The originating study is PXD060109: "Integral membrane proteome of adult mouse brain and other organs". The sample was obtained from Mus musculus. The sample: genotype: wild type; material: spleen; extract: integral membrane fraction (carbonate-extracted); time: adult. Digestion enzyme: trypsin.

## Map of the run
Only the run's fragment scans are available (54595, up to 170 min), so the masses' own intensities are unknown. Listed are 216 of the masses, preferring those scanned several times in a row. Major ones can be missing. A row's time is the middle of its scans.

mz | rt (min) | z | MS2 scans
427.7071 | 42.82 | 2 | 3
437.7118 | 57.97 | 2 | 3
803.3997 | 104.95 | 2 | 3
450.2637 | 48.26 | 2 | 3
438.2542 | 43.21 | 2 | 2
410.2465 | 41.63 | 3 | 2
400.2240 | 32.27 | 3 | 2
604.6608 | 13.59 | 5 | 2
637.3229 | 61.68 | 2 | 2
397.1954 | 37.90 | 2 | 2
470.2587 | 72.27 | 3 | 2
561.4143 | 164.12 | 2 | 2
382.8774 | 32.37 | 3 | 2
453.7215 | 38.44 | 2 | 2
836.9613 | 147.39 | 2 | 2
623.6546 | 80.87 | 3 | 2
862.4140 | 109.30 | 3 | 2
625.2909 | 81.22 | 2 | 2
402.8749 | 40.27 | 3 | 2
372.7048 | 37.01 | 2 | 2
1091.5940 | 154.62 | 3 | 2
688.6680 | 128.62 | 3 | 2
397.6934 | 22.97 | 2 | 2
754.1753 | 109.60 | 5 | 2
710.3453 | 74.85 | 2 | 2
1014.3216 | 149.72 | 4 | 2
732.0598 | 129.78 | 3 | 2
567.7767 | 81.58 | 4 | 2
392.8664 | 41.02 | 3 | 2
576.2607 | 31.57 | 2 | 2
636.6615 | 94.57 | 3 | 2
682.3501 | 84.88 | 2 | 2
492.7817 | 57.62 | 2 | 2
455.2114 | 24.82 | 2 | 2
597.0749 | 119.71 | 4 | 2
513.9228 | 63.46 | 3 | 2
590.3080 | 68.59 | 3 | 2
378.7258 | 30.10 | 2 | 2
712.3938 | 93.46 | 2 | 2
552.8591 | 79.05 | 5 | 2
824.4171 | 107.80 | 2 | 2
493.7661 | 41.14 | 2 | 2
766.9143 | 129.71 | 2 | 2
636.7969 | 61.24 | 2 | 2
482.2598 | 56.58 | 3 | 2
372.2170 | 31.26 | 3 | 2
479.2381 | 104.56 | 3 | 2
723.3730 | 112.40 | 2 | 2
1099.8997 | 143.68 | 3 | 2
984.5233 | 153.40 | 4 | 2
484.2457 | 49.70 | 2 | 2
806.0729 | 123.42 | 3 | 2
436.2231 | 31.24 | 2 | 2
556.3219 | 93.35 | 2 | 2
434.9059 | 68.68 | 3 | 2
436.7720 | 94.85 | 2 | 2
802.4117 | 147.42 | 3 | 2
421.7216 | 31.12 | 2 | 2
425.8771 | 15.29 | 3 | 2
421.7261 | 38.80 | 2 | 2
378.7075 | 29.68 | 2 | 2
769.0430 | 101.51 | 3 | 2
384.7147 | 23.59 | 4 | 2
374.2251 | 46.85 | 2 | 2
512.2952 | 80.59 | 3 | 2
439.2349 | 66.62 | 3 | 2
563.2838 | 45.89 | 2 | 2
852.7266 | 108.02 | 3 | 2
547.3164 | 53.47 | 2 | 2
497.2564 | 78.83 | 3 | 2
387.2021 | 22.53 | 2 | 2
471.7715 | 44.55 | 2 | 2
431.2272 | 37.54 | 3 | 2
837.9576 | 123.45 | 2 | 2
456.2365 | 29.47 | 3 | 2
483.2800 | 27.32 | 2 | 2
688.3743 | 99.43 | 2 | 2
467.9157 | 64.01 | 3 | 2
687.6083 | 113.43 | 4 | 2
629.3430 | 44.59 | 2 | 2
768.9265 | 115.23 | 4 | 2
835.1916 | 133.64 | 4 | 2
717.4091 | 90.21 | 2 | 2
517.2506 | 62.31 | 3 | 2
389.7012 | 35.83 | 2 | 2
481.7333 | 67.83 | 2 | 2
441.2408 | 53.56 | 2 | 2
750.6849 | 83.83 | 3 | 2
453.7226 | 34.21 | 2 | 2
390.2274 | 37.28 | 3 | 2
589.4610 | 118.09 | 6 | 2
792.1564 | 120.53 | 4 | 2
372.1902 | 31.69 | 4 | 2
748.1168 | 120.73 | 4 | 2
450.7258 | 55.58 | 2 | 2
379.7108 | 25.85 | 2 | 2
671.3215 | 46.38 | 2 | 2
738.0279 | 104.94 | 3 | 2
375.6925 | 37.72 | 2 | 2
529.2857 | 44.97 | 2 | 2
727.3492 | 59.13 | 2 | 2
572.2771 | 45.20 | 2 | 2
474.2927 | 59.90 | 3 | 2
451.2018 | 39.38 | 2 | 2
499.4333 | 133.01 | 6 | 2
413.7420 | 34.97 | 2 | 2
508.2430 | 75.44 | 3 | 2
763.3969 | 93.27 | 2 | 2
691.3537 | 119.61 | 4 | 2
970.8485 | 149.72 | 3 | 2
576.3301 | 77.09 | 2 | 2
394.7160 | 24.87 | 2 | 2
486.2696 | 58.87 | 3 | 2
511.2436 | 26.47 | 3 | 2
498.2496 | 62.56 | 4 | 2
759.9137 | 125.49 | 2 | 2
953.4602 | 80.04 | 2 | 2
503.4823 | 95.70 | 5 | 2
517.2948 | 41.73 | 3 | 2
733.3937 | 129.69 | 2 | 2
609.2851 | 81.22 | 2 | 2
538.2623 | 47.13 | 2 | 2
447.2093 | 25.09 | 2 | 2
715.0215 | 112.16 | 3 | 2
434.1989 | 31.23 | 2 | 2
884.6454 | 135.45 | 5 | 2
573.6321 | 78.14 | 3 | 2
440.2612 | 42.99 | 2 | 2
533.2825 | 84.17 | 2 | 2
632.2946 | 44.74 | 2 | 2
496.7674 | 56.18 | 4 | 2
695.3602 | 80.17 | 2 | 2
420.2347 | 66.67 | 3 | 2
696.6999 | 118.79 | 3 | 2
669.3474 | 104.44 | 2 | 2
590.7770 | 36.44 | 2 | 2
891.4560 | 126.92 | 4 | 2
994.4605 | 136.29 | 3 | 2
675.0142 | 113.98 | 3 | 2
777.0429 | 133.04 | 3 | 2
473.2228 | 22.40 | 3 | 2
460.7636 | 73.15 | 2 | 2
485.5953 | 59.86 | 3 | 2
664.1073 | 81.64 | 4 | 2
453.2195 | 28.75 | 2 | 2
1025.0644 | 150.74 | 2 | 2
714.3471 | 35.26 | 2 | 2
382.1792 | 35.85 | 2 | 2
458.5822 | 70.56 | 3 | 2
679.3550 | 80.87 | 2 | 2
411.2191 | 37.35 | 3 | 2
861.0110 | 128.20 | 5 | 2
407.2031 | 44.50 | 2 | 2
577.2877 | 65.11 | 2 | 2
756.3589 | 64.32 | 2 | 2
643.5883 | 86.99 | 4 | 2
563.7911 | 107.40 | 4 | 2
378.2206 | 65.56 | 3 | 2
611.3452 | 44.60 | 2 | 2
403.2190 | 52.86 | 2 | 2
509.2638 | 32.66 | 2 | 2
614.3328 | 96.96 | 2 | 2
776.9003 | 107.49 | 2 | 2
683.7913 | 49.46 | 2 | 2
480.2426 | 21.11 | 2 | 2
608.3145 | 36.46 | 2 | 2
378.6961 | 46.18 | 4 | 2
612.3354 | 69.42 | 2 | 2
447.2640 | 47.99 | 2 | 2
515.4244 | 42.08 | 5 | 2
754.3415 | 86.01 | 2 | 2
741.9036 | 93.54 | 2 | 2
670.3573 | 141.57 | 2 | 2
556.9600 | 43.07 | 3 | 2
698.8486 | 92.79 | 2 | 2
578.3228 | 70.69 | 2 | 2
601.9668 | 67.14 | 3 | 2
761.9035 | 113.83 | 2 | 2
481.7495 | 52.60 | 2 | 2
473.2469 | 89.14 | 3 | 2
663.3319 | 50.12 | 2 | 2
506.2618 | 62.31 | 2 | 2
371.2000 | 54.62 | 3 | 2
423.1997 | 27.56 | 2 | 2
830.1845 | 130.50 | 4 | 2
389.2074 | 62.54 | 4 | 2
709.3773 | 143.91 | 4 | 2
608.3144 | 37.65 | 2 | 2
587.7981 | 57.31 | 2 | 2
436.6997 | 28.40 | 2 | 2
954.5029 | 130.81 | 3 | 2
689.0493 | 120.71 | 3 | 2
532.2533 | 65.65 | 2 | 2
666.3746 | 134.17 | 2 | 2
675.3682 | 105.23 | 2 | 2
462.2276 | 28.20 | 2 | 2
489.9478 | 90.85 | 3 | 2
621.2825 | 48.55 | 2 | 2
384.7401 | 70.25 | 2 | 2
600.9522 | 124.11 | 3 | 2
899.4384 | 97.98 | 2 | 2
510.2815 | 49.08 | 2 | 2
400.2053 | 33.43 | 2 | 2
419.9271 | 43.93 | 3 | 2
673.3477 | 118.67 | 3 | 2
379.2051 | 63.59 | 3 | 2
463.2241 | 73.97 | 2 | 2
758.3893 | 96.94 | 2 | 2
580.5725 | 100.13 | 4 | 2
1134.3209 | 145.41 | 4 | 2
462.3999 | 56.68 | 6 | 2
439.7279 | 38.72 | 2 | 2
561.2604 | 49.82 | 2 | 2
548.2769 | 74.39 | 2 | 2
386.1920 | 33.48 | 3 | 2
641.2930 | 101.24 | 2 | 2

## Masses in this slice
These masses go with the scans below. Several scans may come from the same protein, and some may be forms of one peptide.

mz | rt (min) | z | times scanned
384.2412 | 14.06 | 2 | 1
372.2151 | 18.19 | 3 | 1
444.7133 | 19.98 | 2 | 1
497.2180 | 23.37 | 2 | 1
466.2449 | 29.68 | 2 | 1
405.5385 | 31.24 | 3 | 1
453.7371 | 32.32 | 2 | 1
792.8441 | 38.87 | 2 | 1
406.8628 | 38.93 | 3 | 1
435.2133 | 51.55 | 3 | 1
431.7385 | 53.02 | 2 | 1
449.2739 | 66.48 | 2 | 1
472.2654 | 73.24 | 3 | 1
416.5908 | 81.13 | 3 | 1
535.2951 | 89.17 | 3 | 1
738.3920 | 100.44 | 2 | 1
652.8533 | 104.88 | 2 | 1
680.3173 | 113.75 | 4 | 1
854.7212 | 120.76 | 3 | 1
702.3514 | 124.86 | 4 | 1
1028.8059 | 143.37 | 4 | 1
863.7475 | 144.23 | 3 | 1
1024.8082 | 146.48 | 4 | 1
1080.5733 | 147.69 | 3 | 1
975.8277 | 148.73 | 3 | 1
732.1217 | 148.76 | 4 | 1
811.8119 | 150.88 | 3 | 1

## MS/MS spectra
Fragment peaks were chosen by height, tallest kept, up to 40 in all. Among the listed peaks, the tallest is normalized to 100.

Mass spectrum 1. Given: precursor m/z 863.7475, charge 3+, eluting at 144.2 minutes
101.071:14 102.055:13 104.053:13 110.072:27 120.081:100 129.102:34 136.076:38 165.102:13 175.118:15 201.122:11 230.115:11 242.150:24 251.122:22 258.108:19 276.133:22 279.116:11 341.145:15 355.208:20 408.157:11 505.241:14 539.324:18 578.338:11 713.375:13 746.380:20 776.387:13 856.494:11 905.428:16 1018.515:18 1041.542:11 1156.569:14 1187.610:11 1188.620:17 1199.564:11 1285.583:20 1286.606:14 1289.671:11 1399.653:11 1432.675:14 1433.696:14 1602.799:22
Assignment: MFEAIGWILEEATEEETALHNR (60%); alternatively anything else (40%)
What each peak is: 102.055 [imm E]; 104.053 [imm M]; 110.072 [imm H]; 120.081 [imm F]; 175.118 [y1]; 242.150 [internal AIG]; 251.122 [a2]; 279.116 [b2]; 408.157 [b3]; 1199.564 [y10]; 1399.653 [y12]

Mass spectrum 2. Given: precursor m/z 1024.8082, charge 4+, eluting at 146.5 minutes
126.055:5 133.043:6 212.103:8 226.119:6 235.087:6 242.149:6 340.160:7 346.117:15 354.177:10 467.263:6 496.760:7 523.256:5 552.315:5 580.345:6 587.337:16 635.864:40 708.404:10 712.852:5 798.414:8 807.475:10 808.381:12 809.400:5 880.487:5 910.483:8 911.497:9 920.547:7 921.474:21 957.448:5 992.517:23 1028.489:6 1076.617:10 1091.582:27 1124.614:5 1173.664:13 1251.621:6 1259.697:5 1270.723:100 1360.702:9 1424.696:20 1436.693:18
Assignment: GVDHLTNAIAVC[Carbamidomethyl]GQPQQLLQVLQQTLPPPVFQMLLTK (90%)
What each peak is: 133.043 [imm C(cam)]; 226.119 [internal QP]; 242.149 [internal QL]; 346.117 [internal C[Carbamidomethyl]GQ]; 354.177 [internal QPQ]; 467.263 [internal PQQL]; 496.760 [b10++]; 580.345 [internal PQQLL]; 587.337 [y10++]; 635.864 [y11++]; 708.404 [internal PQQLLQ]; 880.487 [y7]; 921.474 [b9]; 992.517 [b10]; 1076.617 [y9]; 1091.582 [b11]; 1173.664 [y10]; 1251.621 [b12]; 1270.723 [y11]; 1436.693 [b14]

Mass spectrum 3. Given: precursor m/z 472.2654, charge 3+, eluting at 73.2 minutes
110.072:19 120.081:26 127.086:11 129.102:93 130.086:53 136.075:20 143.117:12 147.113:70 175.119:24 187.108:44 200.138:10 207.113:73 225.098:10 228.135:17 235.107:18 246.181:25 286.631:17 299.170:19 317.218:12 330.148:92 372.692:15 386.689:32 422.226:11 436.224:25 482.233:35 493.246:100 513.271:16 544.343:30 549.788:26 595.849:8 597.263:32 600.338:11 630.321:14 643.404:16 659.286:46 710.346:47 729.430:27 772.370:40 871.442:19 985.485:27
Assignment: SHRYDLVNLAVK (99%)
What each peak is: 110.072 [imm H]; 129.102 [y1-H2O]; 130.086 [y1-NH3]; 136.075 [imm Y]; 147.113 [y1]; 200.138 [internal NL-CO]; 225.098 [b2]; 228.135 [internal NL]; 246.181 [y2]; 299.170 [internal NLA]; 317.218 [y3]; 330.148 [b5++]; 386.689 [b6++]; 436.224 [b7++]; 493.246 [b8++]; 544.343 [y5]; 549.788 [b9++]; 595.849 [y10++]; 659.286 [b5]; 772.370 [b6]; 871.442 [b7]; 985.485 [b8]

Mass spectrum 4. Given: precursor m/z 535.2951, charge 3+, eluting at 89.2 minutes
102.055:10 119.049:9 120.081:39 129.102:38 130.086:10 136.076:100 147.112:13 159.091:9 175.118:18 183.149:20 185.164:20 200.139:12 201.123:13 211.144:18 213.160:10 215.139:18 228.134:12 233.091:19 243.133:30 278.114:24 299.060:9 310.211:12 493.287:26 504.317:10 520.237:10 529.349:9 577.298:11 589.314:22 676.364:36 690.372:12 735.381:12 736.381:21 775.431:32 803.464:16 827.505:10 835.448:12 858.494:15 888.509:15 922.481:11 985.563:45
Assignment: YNLEVPLVSEQGKK (99%)
What each peak is: 102.055 [imm E]; 129.102 [y1-H2O]; 130.086 [y1-NH3]; 136.076 [imm Y]; 147.112 [y1]; 278.114 [b2]; 310.211 [internal VPL]; 493.287 [y9++]; 520.237 [b4]; 676.364 [y6]; 775.431 [y7]; 888.509 [y8]; 985.563 [y9]

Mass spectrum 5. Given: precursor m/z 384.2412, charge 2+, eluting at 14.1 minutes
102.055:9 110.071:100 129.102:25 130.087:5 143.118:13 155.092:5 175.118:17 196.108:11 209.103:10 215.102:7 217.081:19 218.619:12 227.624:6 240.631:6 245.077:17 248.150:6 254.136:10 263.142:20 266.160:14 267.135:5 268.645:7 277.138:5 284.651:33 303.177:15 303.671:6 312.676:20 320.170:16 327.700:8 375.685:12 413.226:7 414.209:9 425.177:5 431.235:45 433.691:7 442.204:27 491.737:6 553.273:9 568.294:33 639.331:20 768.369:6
Assignment: unknown
Several fragments fit a peptide of similar m/z: HKSEAVDEAHQQR, 4+, precursor 384.44. Ions: 175.118 [y1]; 266.160 [b2]; 303.177 [y2]; 431.235 [y3]; 553.273 [b5]; 568.294 [y4]; 639.331 [y5]; 768.369 [y6]

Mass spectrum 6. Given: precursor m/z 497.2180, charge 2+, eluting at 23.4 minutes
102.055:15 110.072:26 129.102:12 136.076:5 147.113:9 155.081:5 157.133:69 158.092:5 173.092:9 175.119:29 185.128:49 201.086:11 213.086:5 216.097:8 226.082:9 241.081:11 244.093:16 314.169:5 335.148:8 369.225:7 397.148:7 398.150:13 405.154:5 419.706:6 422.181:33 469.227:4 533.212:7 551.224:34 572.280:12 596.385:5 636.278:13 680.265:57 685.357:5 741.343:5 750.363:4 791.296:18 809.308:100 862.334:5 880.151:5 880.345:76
Assignment: LAEEESC[Carbamidomethyl]R (99%)
What each peak is: 102.055 [imm E]; 157.133 [a2]; 158.092 [y1-NH3]; 173.092 [internal AE-CO]; 175.119 [y1]; 185.128 [b2]; 201.086 [internal AE]; 314.169 [b3]; 335.148 [y2]; 405.154 [y6++]; 422.181 [y3]; 533.212 [y4-H2O]; 551.224 [y4]; 680.265 [y5]; 791.296 [y6-H2O]; 809.308 [y6]; 862.334 [y7-H2O]; 880.345 [y7]

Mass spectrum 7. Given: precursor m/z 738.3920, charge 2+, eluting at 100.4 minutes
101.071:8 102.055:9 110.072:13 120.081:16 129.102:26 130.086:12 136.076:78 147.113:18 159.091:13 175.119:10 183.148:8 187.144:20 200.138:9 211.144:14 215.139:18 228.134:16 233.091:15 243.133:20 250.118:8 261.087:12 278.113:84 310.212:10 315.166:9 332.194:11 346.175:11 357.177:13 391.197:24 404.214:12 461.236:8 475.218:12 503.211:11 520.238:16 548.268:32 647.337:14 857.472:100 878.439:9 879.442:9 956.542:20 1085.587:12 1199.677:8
Relative to scan 4, this peptide measures about 128.09 Da lighter. The peaks in common include scan 4's b2, b4 and y1. Shifted by that mass: that scan's y6 to 548.268 (y5 here), y7 to 647.337 (y6 here), y9 to 857.472 (y8 here).
Assignment: YNLEVPLVSEQGK (99%)
What each peak is: 101.071 [imm Q]; 102.055 [imm E]; 129.102 [y1-H2O]; 130.086 [y1-NH3]; 136.076 [imm Y]; 147.113 [y1]; 183.148 [internal PL-CO]; 200.138 [internal NL-CO]; 211.144 [internal PL]; 215.139 [internal LE-CO]; 228.134 [internal NL]; 243.133 [internal LE]; 250.118 [a2]; 261.087 [b2-NH3]; 278.113 [b2]; 310.212 [internal VPL]; 315.166 [y3-NH3]; 332.194 [y3]; 357.177 [internal NLE]; 391.197 [b3]; 461.236 [y4]; 503.211 [b4-NH3]; 520.238 [b4]; 548.268 [y5]; 647.337 [y6]; 857.472 [y8]; 956.542 [y9]; 1085.587 [y10]

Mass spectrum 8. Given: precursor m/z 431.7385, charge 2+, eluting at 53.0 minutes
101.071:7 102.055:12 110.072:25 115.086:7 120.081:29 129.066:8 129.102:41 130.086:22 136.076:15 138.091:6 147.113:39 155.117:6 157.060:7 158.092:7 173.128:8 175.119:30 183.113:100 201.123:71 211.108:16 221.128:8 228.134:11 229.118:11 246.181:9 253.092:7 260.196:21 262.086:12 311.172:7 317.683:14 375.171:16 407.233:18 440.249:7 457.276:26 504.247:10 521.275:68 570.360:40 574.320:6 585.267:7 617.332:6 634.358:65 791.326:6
Assignment: EVLNM[Oxidation]LK (99%)
What each peak is: 102.055 [a1]; 129.102 [y1-H2O]; 130.086 [y1-NH3]; 147.113 [y1]; 201.123 [a2]; 211.108 [b2-H2O]; 228.134 [internal LN]; 229.118 [b2]; 260.196 [y2]; 262.086 [internal NM[Oxidation]]; 317.683 [y5++]; 375.171 [internal LNM[Oxidation]]; 407.233 [y3]; 457.276 [y4-CH4SO]; 504.247 [y4-NH3]; 521.275 [y4]; 570.360 [y5-CH4SO]; 585.267 [b5-H2O]; 617.332 [y5-NH3]; 634.358 [y5]

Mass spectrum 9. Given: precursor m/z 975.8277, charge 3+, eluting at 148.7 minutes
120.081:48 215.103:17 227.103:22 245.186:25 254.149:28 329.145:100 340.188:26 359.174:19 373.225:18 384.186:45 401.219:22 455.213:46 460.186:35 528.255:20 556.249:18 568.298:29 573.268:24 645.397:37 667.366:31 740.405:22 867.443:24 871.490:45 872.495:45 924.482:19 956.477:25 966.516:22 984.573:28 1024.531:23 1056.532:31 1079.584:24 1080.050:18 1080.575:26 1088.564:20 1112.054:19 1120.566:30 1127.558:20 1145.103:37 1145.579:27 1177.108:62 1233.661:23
Assignment: VDNMIIQSISLLDQLDKDINTFSM[Oxidation]R (90%)
What each peak is: 120.081 [imm F]; 215.103 [b2]; 329.145 [b3]; 359.174 [internal NMI]; 460.186 [b4]; 556.249 [y4]; 573.268 [b5]; 924.482 [y16-CH4SO++]; 956.477 [y16++]; 1024.531 [y18-CH4SO++]; 1056.532 [y18++]; 1088.564 [y19-CH4SO++]; 1112.054 [y19-NH3++]; 1120.566 [y19++]; 1127.558 [y9]; 1145.103 [y20-CH4SO++]; 1177.108 [y20++]

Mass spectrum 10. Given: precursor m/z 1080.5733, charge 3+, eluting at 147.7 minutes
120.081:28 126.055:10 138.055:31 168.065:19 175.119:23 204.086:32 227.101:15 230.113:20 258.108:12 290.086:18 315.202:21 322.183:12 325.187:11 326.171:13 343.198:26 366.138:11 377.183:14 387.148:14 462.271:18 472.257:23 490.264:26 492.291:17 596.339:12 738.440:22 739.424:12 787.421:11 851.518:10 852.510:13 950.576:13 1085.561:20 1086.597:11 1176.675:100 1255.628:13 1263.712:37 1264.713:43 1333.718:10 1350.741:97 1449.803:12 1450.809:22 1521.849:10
Assignment: TAGLFPSLAQVTFQEEAVSSPEVIFVAVFR (99%)
What each peak is: 120.081 [imm F]; 175.119 [y1]; 227.101 [internal PE]; 230.113 [b3]; 258.108 [internal QE]; 315.202 [a4]; 322.183 [y2]; 325.187 [b4-H2O]; 326.171 [internal PEV]; 343.198 [b4]; 377.183 [internal TFQ]; 387.148 [internal QEE]; 462.271 [a5]; 472.257 [b5-H2O]; 490.264 [b5]; 492.291 [y4]; 596.339 [internal PSLAQV]; 738.440 [y6]; 787.421 [b8]; 851.518 [y7]; 950.576 [y8]; 1176.675 [y10]; 1263.712 [y11]; 1264.713 [y11 iso1]; 1333.718 [b13]; 1350.741 [y12]; 1449.803 [y13]

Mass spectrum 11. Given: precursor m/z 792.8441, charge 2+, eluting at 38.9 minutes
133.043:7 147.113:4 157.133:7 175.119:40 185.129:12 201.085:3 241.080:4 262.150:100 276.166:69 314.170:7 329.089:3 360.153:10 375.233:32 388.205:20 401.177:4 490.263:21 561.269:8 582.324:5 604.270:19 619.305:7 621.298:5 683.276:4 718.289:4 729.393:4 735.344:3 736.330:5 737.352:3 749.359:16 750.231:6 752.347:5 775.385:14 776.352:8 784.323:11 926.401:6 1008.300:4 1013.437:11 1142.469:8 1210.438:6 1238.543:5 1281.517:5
Against scan 6, this peptide measures about 591.25 Da heavier. The peaks in common include that scan's b2, b3 and y1. Shifted by that mass: that scan's y2 to 926.401 (y7 here), y3 to 1013.437 (y8 here), y4 to 1142.469 (y9 here).
Assignment: LAEEESC[Trioxidation]REDVTR (90%)
What each peak is: 157.133 [a2]; 175.119 [y1]; 185.129 [b2]; 201.085 [internal AE]; 276.166 [y2]; 314.170 [b3]; 375.233 [y3]; 388.205 [y6++]; 401.177 [internal RED]; 490.263 [y4]; 619.305 [y5]; 784.323 [parent-NH3++]; 926.401 [y7]; 1013.437 [y8]; 1142.469 [y9]; 1210.438 [b10]

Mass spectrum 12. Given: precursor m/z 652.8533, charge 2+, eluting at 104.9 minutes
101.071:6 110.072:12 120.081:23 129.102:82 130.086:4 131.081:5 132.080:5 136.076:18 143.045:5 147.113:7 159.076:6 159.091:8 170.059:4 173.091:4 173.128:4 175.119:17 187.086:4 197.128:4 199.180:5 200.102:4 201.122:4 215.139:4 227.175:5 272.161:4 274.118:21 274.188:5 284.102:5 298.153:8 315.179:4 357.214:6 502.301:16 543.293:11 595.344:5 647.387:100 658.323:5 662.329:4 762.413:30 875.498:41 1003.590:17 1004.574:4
Assignment: DWKLDPVLYR (99%)
What each peak is: 136.076 [imm Y]; 159.091 [imm W]; 175.119 [y1]; 197.128 [internal PV]; 274.118 [a2]; 284.102 [b2-H2O]; 357.214 [internal KLD]; 502.301 [y8++]; 543.293 [b4]; 595.344 [y9++]; 647.387 [y5]; 658.323 [b5]; 762.413 [y6]; 875.498 [y7]; 1003.590 [y8]

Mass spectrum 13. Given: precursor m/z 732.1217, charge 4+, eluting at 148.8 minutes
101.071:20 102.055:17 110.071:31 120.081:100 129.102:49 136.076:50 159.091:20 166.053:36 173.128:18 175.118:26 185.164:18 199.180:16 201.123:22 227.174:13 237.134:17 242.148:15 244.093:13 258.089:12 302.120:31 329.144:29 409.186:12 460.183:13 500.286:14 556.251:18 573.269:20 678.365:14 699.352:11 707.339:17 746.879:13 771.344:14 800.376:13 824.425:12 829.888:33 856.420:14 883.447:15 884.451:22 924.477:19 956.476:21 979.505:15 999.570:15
The same neutral mass as scan 9, in a different charge state and at about the same time. Recurring here: scan 9's b3, b4, b5, y4 and y16++.
Assignment: VDNMIIQSISLLDQLDKDINTFSM[Oxidation]R (90%)
What each peak is: 101.071 [imm Q]; 120.081 [imm F]; 175.118 [y1]; 329.144 [b3]; 409.186 [y3]; 460.183 [b4]; 556.251 [y4]; 573.269 [b5]; 771.344 [y6]; 856.420 [y14++]; 924.477 [y16-CH4SO++]; 956.476 [y16++]

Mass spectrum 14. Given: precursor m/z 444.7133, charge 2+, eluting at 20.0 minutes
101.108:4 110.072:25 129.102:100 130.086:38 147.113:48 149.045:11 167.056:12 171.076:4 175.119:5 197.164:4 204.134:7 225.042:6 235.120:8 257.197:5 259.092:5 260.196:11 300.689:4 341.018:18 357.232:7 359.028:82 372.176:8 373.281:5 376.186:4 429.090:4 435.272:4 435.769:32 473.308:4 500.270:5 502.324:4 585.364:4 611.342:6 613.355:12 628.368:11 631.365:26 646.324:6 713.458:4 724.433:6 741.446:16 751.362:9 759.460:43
Assignment: HPSSFEGK (99%)
What each peak is: 101.108 [imm K]; 110.072 [imm H]; 129.102 [y1-H2O]; 130.086 [y1-NH3]; 147.113 [y1]; 204.134 [y2]; 235.120 [b2]; 376.186 [y7++]; 751.362 [y7]

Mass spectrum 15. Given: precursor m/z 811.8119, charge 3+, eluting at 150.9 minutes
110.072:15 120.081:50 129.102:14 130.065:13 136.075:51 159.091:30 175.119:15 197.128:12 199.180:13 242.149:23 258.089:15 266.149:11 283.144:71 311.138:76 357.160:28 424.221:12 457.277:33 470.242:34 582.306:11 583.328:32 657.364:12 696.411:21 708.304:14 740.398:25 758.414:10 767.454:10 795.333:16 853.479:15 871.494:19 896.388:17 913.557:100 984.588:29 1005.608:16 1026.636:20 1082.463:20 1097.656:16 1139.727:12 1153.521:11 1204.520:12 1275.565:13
Assignment: FYLPPTFTLTLLLPC[Carbamidomethyl]VIILAK (90%)
What each peak is: 120.081 [imm F]; 129.102 [y1-H2O]; 136.075 [imm Y]; 258.089 [internal PC[Carbamidomethyl]]; 283.144 [a2]; 311.138 [b2]; 357.160 [internal PC[Carbamidomethyl]V]; 424.221 [b3]; 457.277 [y8++]; 470.242 [internal LPC[Carbamidomethyl]V]; 583.328 [internal PC[Carbamidomethyl]VII]; 657.364 [internal PPTFTL]; 696.411 [internal PC[Carbamidomethyl]VIIL]; 913.557 [y8]; 1005.608 [y18++]; 1026.636 [y9]; 1139.727 [y10]

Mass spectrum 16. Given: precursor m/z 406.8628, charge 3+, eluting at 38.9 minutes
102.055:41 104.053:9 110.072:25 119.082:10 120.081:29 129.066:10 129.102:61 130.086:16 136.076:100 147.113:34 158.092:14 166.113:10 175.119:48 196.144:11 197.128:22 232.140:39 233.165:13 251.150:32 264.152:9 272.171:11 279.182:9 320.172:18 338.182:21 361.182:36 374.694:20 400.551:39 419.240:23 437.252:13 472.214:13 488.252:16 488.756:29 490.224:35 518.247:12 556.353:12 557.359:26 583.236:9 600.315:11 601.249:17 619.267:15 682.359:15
Assignment: LHSVYEEEGR (99%)
What each peak is: 102.055 [imm E]; 110.072 [imm H]; 136.076 [imm Y]; 158.092 [y1-NH3]; 175.119 [y1]; 232.140 [y2]; 251.150 [b2]; 320.172 [b3-H2O]; 338.182 [b3]; 361.182 [y3]; 419.240 [b4-H2O]; 437.252 [b4]; 472.214 [y4-H2O]; 490.224 [y4]; 600.315 [b5]; 619.267 [y5]

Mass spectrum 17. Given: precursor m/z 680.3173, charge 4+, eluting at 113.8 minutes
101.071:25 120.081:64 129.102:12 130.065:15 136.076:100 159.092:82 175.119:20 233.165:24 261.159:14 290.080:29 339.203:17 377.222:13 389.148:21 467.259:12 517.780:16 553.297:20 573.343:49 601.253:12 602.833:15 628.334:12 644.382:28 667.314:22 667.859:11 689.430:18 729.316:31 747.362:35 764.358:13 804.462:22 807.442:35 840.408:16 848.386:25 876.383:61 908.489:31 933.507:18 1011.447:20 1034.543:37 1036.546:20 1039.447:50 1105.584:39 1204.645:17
Assignment: AEREDAGFYWC[Carbamidomethyl]EVATEDSSVLKR (99%)
What each peak is: 120.081 [imm F]; 136.076 [imm Y]; 159.092 [imm W]; 175.119 [y1]; 290.080 [internal C[Carbamidomethyl]E]; 389.148 [internal C[Carbamidomethyl]EV]; 467.259 [y8++]; 517.780 [y9++]; 553.297 [y10++]; 601.253 [b5]; 602.833 [y11++]; 689.430 [y6]; 729.316 [b7]; 747.362 [y13++]; 804.462 [y7]; 840.408 [y14++]; 848.386 [a8]; 876.383 [b8]; 933.507 [y8]; 1011.447 [a9]; 1034.543 [y9]; 1039.447 [b9]; 1105.584 [y10]; 1204.645 [y11]

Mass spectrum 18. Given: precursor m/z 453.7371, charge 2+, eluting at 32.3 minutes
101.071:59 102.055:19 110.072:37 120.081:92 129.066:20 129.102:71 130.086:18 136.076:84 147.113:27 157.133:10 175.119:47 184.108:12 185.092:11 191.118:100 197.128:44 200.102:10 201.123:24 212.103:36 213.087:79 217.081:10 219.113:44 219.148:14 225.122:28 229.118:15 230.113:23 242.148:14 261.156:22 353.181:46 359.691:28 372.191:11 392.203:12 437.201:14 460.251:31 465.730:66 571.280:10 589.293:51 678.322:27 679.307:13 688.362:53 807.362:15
Assignment: AFVEAQNK (99%)
What each peak is: 101.071 [imm Q]; 102.055 [imm E]; 120.081 [imm F]; 129.102 [y1-H2O]; 130.086 [y1-NH3]; 147.113 [y1]; 191.118 [a2]; 219.113 [b2]; 261.156 [y2]; 372.191 [y3-NH3]; 460.251 [y4]; 571.280 [y5-H2O]; 589.293 [y5]; 688.362 [y6]

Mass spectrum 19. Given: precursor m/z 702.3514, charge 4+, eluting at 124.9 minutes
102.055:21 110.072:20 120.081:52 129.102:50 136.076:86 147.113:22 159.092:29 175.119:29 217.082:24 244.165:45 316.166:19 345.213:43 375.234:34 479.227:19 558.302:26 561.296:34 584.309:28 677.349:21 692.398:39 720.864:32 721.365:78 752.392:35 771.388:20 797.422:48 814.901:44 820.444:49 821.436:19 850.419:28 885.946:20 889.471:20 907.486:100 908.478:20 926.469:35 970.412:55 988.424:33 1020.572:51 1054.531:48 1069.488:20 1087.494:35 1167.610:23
Assignment: NKPFAYVSEAASTSWLQEHVADLSR (99%)
What each peak is: 102.055 [imm E]; 110.072 [imm H]; 120.081 [imm F]; 136.076 [imm Y]; 159.092 [imm W]; 175.119 [y1]; 217.082 [internal SE]; 316.166 [internal PFA]; 375.234 [y3]; 479.227 [internal PFAY]; 558.302 [b5]; 561.296 [y5]; 584.309 [y10++]; 677.349 [y11++]; 720.864 [y12++]; 721.365 [b6]; 771.388 [y13++]; 797.422 [y7]; 814.901 [y14++]; 820.444 [b7]; 850.419 [y15++]; 885.946 [y16++]; 926.469 [y8]; 1054.531 [y9]; 1167.610 [y10]
Apparently also in the isolation window: FPEEEAPSTVLSQSLFTPK, 3+, precursor 703.02. Ions: 147.113 [y1]; 244.165 [y2]; 345.213 [y3]; 692.398 [y6]; 907.486 [y8]; 988.424 [b9]; 1020.572 [y9]; 1087.494 [b10]

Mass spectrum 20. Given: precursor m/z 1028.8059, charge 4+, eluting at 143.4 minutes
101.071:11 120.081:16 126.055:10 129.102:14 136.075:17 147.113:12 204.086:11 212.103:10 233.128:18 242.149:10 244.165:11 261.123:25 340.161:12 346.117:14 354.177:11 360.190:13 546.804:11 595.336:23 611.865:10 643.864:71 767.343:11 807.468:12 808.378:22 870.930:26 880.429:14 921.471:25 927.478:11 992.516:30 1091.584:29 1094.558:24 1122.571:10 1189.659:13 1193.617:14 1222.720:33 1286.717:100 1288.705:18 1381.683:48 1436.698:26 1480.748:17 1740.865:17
Relative to scan 2, this peptide measures about 15.99 Da heavier. Shared peaks include that scan's b9, b10, b11 and b14. Moved by the same mass, divided by the ion's charge: that scan's y10 to 1189.659, y10++ to 595.336, y11 to 1286.717, y11++ to 643.864.
Assignment: GVDHLTNAIAVC[Carbamidomethyl]GQPQQLLQVLQQTLPPPVFQM[Oxidation]LLTK (60%); alternatively anything else (40%)
What each peak is: 101.071 [imm Q]; 120.081 [imm F]; 129.102 [a2]; 147.113 [y1]; 242.149 [internal QL]; 346.117 [internal C[Carbamidomethyl]GQ]; 354.177 [internal QPQ]; 546.804 [y9++]; 595.336 [y10++]; 611.865 [y11-CH4SO++]; 643.864 [y11++]; 921.471 [b9]; 992.516 [b10]; 1091.584 [b11]; 1189.659 [y10]; 1222.720 [y11-CH4SO]; 1286.717 [y11]; 1436.698 [b14]

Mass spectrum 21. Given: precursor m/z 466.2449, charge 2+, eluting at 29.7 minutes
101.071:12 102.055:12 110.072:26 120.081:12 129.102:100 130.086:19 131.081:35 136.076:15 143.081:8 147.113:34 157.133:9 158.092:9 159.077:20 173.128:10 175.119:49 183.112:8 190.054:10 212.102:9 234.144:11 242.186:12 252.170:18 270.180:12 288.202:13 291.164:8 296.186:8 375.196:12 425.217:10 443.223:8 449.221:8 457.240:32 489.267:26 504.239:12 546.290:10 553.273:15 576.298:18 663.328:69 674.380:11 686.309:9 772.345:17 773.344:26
Assignment: KEQEELR (90%)
What each peak is: 101.071 [imm Q]; 102.055 [imm E]; 158.092 [y1-NH3]; 175.119 [y1]; 288.202 [y2]; 457.240 [parent-H2O++]; 546.290 [y4]

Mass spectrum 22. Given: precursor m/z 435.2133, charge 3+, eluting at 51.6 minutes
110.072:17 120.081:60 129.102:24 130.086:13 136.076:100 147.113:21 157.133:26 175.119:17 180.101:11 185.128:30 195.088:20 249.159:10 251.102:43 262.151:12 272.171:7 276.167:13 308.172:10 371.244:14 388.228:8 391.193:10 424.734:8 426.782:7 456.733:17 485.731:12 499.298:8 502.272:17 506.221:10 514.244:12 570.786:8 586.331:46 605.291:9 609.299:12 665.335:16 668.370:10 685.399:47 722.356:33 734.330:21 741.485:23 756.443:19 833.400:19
Assignment: YLGHVEVDESR (99%)
What each peak is: 110.072 [imm H]; 136.076 [imm Y]; 175.119 [y1]; 249.159 [a2]; 262.151 [y2]; 308.172 [internal LGH]; 391.193 [y3]; 485.731 [y8++]; 506.221 [y4]; 514.244 [y9++]; 570.786 [y10++]; 605.291 [y5]; 734.330 [y6]; 833.400 [y7]

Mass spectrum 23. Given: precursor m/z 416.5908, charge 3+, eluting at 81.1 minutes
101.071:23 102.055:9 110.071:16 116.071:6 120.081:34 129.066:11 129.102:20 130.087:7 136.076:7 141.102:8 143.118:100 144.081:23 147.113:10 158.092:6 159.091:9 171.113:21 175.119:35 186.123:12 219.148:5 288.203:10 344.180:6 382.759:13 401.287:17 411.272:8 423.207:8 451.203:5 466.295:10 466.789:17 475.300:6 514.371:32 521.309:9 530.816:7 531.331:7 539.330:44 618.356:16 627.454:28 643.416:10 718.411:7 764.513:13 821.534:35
Assignment: unidentified

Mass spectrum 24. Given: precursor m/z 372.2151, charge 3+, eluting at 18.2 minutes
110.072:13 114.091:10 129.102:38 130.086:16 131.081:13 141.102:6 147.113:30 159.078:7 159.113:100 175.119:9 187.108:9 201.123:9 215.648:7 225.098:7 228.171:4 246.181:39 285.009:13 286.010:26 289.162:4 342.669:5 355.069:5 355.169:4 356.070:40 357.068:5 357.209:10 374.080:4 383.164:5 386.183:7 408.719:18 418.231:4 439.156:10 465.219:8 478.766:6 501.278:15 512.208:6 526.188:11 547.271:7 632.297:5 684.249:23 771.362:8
Assignment: unassigned

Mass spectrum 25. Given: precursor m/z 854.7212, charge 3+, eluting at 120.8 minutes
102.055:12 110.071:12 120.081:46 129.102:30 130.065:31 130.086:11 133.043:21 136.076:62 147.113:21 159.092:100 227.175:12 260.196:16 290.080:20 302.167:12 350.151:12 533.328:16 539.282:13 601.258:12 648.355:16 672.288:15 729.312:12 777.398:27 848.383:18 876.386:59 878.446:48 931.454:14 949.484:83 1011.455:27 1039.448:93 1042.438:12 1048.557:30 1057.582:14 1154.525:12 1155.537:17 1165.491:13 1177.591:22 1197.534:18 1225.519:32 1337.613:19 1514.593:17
Relative to scan 17, the neutral mass is about 156.10 Da lighter. Shared peaks include scan 17's b5, b7, b8 and b9. Shifted by that mass: scan 17's y6 to 533.328 (y5 here), y7 to 648.355 (y6 here), y8 to 777.398 (y7 here), y9 to 878.446 (y8 here), y10 to 949.484 (y9 here).
Assignment: AEREDAGFYWC[Carbamidomethyl]EVATEDSSVLK (99%)
What each peak is: 102.055 [imm E]; 120.081 [imm F]; 129.102 [y1-H2O]; 130.086 [y1-NH3]; 133.043 [imm C(cam)]; 136.076 [imm Y]; 147.113 [y1]; 159.092 [imm W]; 260.196 [y2]; 290.080 [internal C[Carbamidomethyl]E]; 350.151 [internal YW]; 533.328 [y5]; 601.258 [b5]; 648.355 [y6]; 672.288 [b6]; 729.312 [b7]; 777.398 [y7]; 848.383 [a8]; 876.386 [b8]; 878.446 [y8]; 949.484 [y9]; 1011.455 [a9]; 1039.448 [b9]; 1048.557 [y10]; 1177.591 [y11]; 1197.534 [a10]; 1225.519 [b10]; 1337.613 [y12]; 1514.593 [b12]

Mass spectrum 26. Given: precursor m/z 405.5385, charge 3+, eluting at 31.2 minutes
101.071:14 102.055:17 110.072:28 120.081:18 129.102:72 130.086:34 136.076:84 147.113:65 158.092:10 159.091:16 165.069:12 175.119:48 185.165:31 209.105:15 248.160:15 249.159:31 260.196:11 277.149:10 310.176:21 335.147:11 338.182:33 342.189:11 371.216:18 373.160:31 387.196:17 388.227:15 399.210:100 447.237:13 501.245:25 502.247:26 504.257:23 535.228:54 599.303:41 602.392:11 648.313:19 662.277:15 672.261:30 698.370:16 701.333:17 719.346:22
Assignment: RGGAGPGGTGGGWK (99%)
What each peak is: 129.102 [y1-H2O]; 130.086 [y1-NH3]; 147.113 [y1]; 159.091 [imm W]; 277.149 [b7++]; 342.189 [b4]; 371.216 [a5]; 399.210 [b5]; 447.237 [y4]; 501.245 [y12++]; 504.257 [y5]; 701.333 [y8-H2O]; 719.346 [y8]

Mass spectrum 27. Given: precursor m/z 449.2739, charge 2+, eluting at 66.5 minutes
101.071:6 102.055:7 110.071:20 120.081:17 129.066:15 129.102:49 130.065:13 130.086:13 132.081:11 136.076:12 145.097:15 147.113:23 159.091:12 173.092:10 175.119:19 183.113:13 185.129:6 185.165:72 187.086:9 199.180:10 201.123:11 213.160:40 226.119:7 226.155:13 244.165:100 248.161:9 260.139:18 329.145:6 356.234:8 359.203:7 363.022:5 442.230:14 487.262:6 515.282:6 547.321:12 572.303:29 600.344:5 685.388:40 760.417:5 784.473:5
Assignment: VLLGVGDPK (99%)
What each peak is: 129.102 [y1-H2O]; 130.086 [y1-NH3]; 147.113 [y1]; 185.165 [a2]; 213.160 [b2]; 226.155 [y2-H2O]; 244.165 [y2]; 329.145 [internal GVGD]; 515.282 [y5]; 572.303 [y6]; 685.388 [y7]

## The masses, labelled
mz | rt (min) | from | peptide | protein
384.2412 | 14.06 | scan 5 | not assigned | -
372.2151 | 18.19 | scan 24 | not assigned | -
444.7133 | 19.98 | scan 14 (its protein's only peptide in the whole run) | HPSSFEGK | Sc5d (rests on one peptide)
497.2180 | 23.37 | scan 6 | LAEEESC[Carbamidomethyl]R | Glg1
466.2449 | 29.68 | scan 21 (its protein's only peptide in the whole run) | KEQEELR | Pofut2 (rests on one peptide)
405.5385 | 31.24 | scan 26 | RGGAGPGGTGGGWK | Glg1
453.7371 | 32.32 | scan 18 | AFVEAQNK | Prep
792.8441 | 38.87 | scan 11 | LAEEESC[Trioxidation]REDVTR | Glg1
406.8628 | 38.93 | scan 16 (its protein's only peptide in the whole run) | LHSVYEEEGR | Tmc6 (rests on one peptide)
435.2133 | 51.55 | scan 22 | YLGHVEVDESR | Numb
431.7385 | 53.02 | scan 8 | EVLNM[Oxidation]LK | Glg1
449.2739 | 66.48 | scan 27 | VLLGVGDPK | Nop56
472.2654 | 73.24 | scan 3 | SHRYDLVNLAVK | Steap3
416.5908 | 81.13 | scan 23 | not assigned | -
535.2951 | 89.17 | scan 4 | YNLEVPLVSEQGKK | Fcgr1
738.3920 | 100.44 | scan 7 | YNLEVPLVSEQGK | Fcgr1
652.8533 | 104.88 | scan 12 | DWKLDPVLYR | Glg1
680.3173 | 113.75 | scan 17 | AEREDAGFYWC[Carbamidomethyl]EVATEDSSVLKR | Fcgr1
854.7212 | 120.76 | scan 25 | AEREDAGFYWC[Carbamidomethyl]EVATEDSSVLK | Fcgr1
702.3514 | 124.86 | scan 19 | NKPFAYVSEAASTSWLQEHVADLSR | Slc30a6
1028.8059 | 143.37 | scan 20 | GVDHLTNAIAVC[Carbamidomethyl]GQPQQLLQVLQQTLPPPVFQM[Oxidation]LLTK (uncertain) | Tomm20, if the peptide is right
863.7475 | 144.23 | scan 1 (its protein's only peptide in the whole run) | MFEAIGWILEEATEEETALHNR (uncertain) | Atp13a3, if the peptide is right (rests on one peptide)
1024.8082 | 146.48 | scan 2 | GVDHLTNAIAVC[Carbamidomethyl]GQPQQLLQVLQQTLPPPVFQMLLTK | Tomm20
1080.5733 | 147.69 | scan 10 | TAGLFPSLAQVTFQEEAVSSPEVIFVAVFR | Steap3
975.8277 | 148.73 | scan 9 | VDNMIIQSISLLDQLDKDINTFSM[Oxidation]R | Nop56
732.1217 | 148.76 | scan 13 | VDNMIIQSISLLDQLDKDINTFSM[Oxidation]R | Nop56
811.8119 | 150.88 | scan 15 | FYLPPTFTLTLLLPC[Carbamidomethyl]VIILAK | Steap3

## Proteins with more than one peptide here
- Scans 3, 10 and 15: 3 peptides of Metalloreductase STEAP3 (Steap3, Q8CI59). These scans cover residues 64-93, 328-339 and 426-446 of its 488 residues.
- Scans 4, 7, 17 and 25: 4 peptides of High affinity immunoglobulin gamma Fc receptor I (Fcgr1, P26151). These scans cover residues 259-281 and 331-344 of its 404 residues.
- Scans 6, 8, 11, 12 and 26: 5 peptides of Golgi apparatus protein 1 (Glg1, Q61543). These scans cover residues 94-120, 552-561 and 1045-1051 of its 1175 residues.
- Scans 9, 13 and 27: 2 peptides of Nucleolar protein 56 (Nop56, Q9D6Z1). These scans cover residues 91-99 and 164-188 of its 580 residues.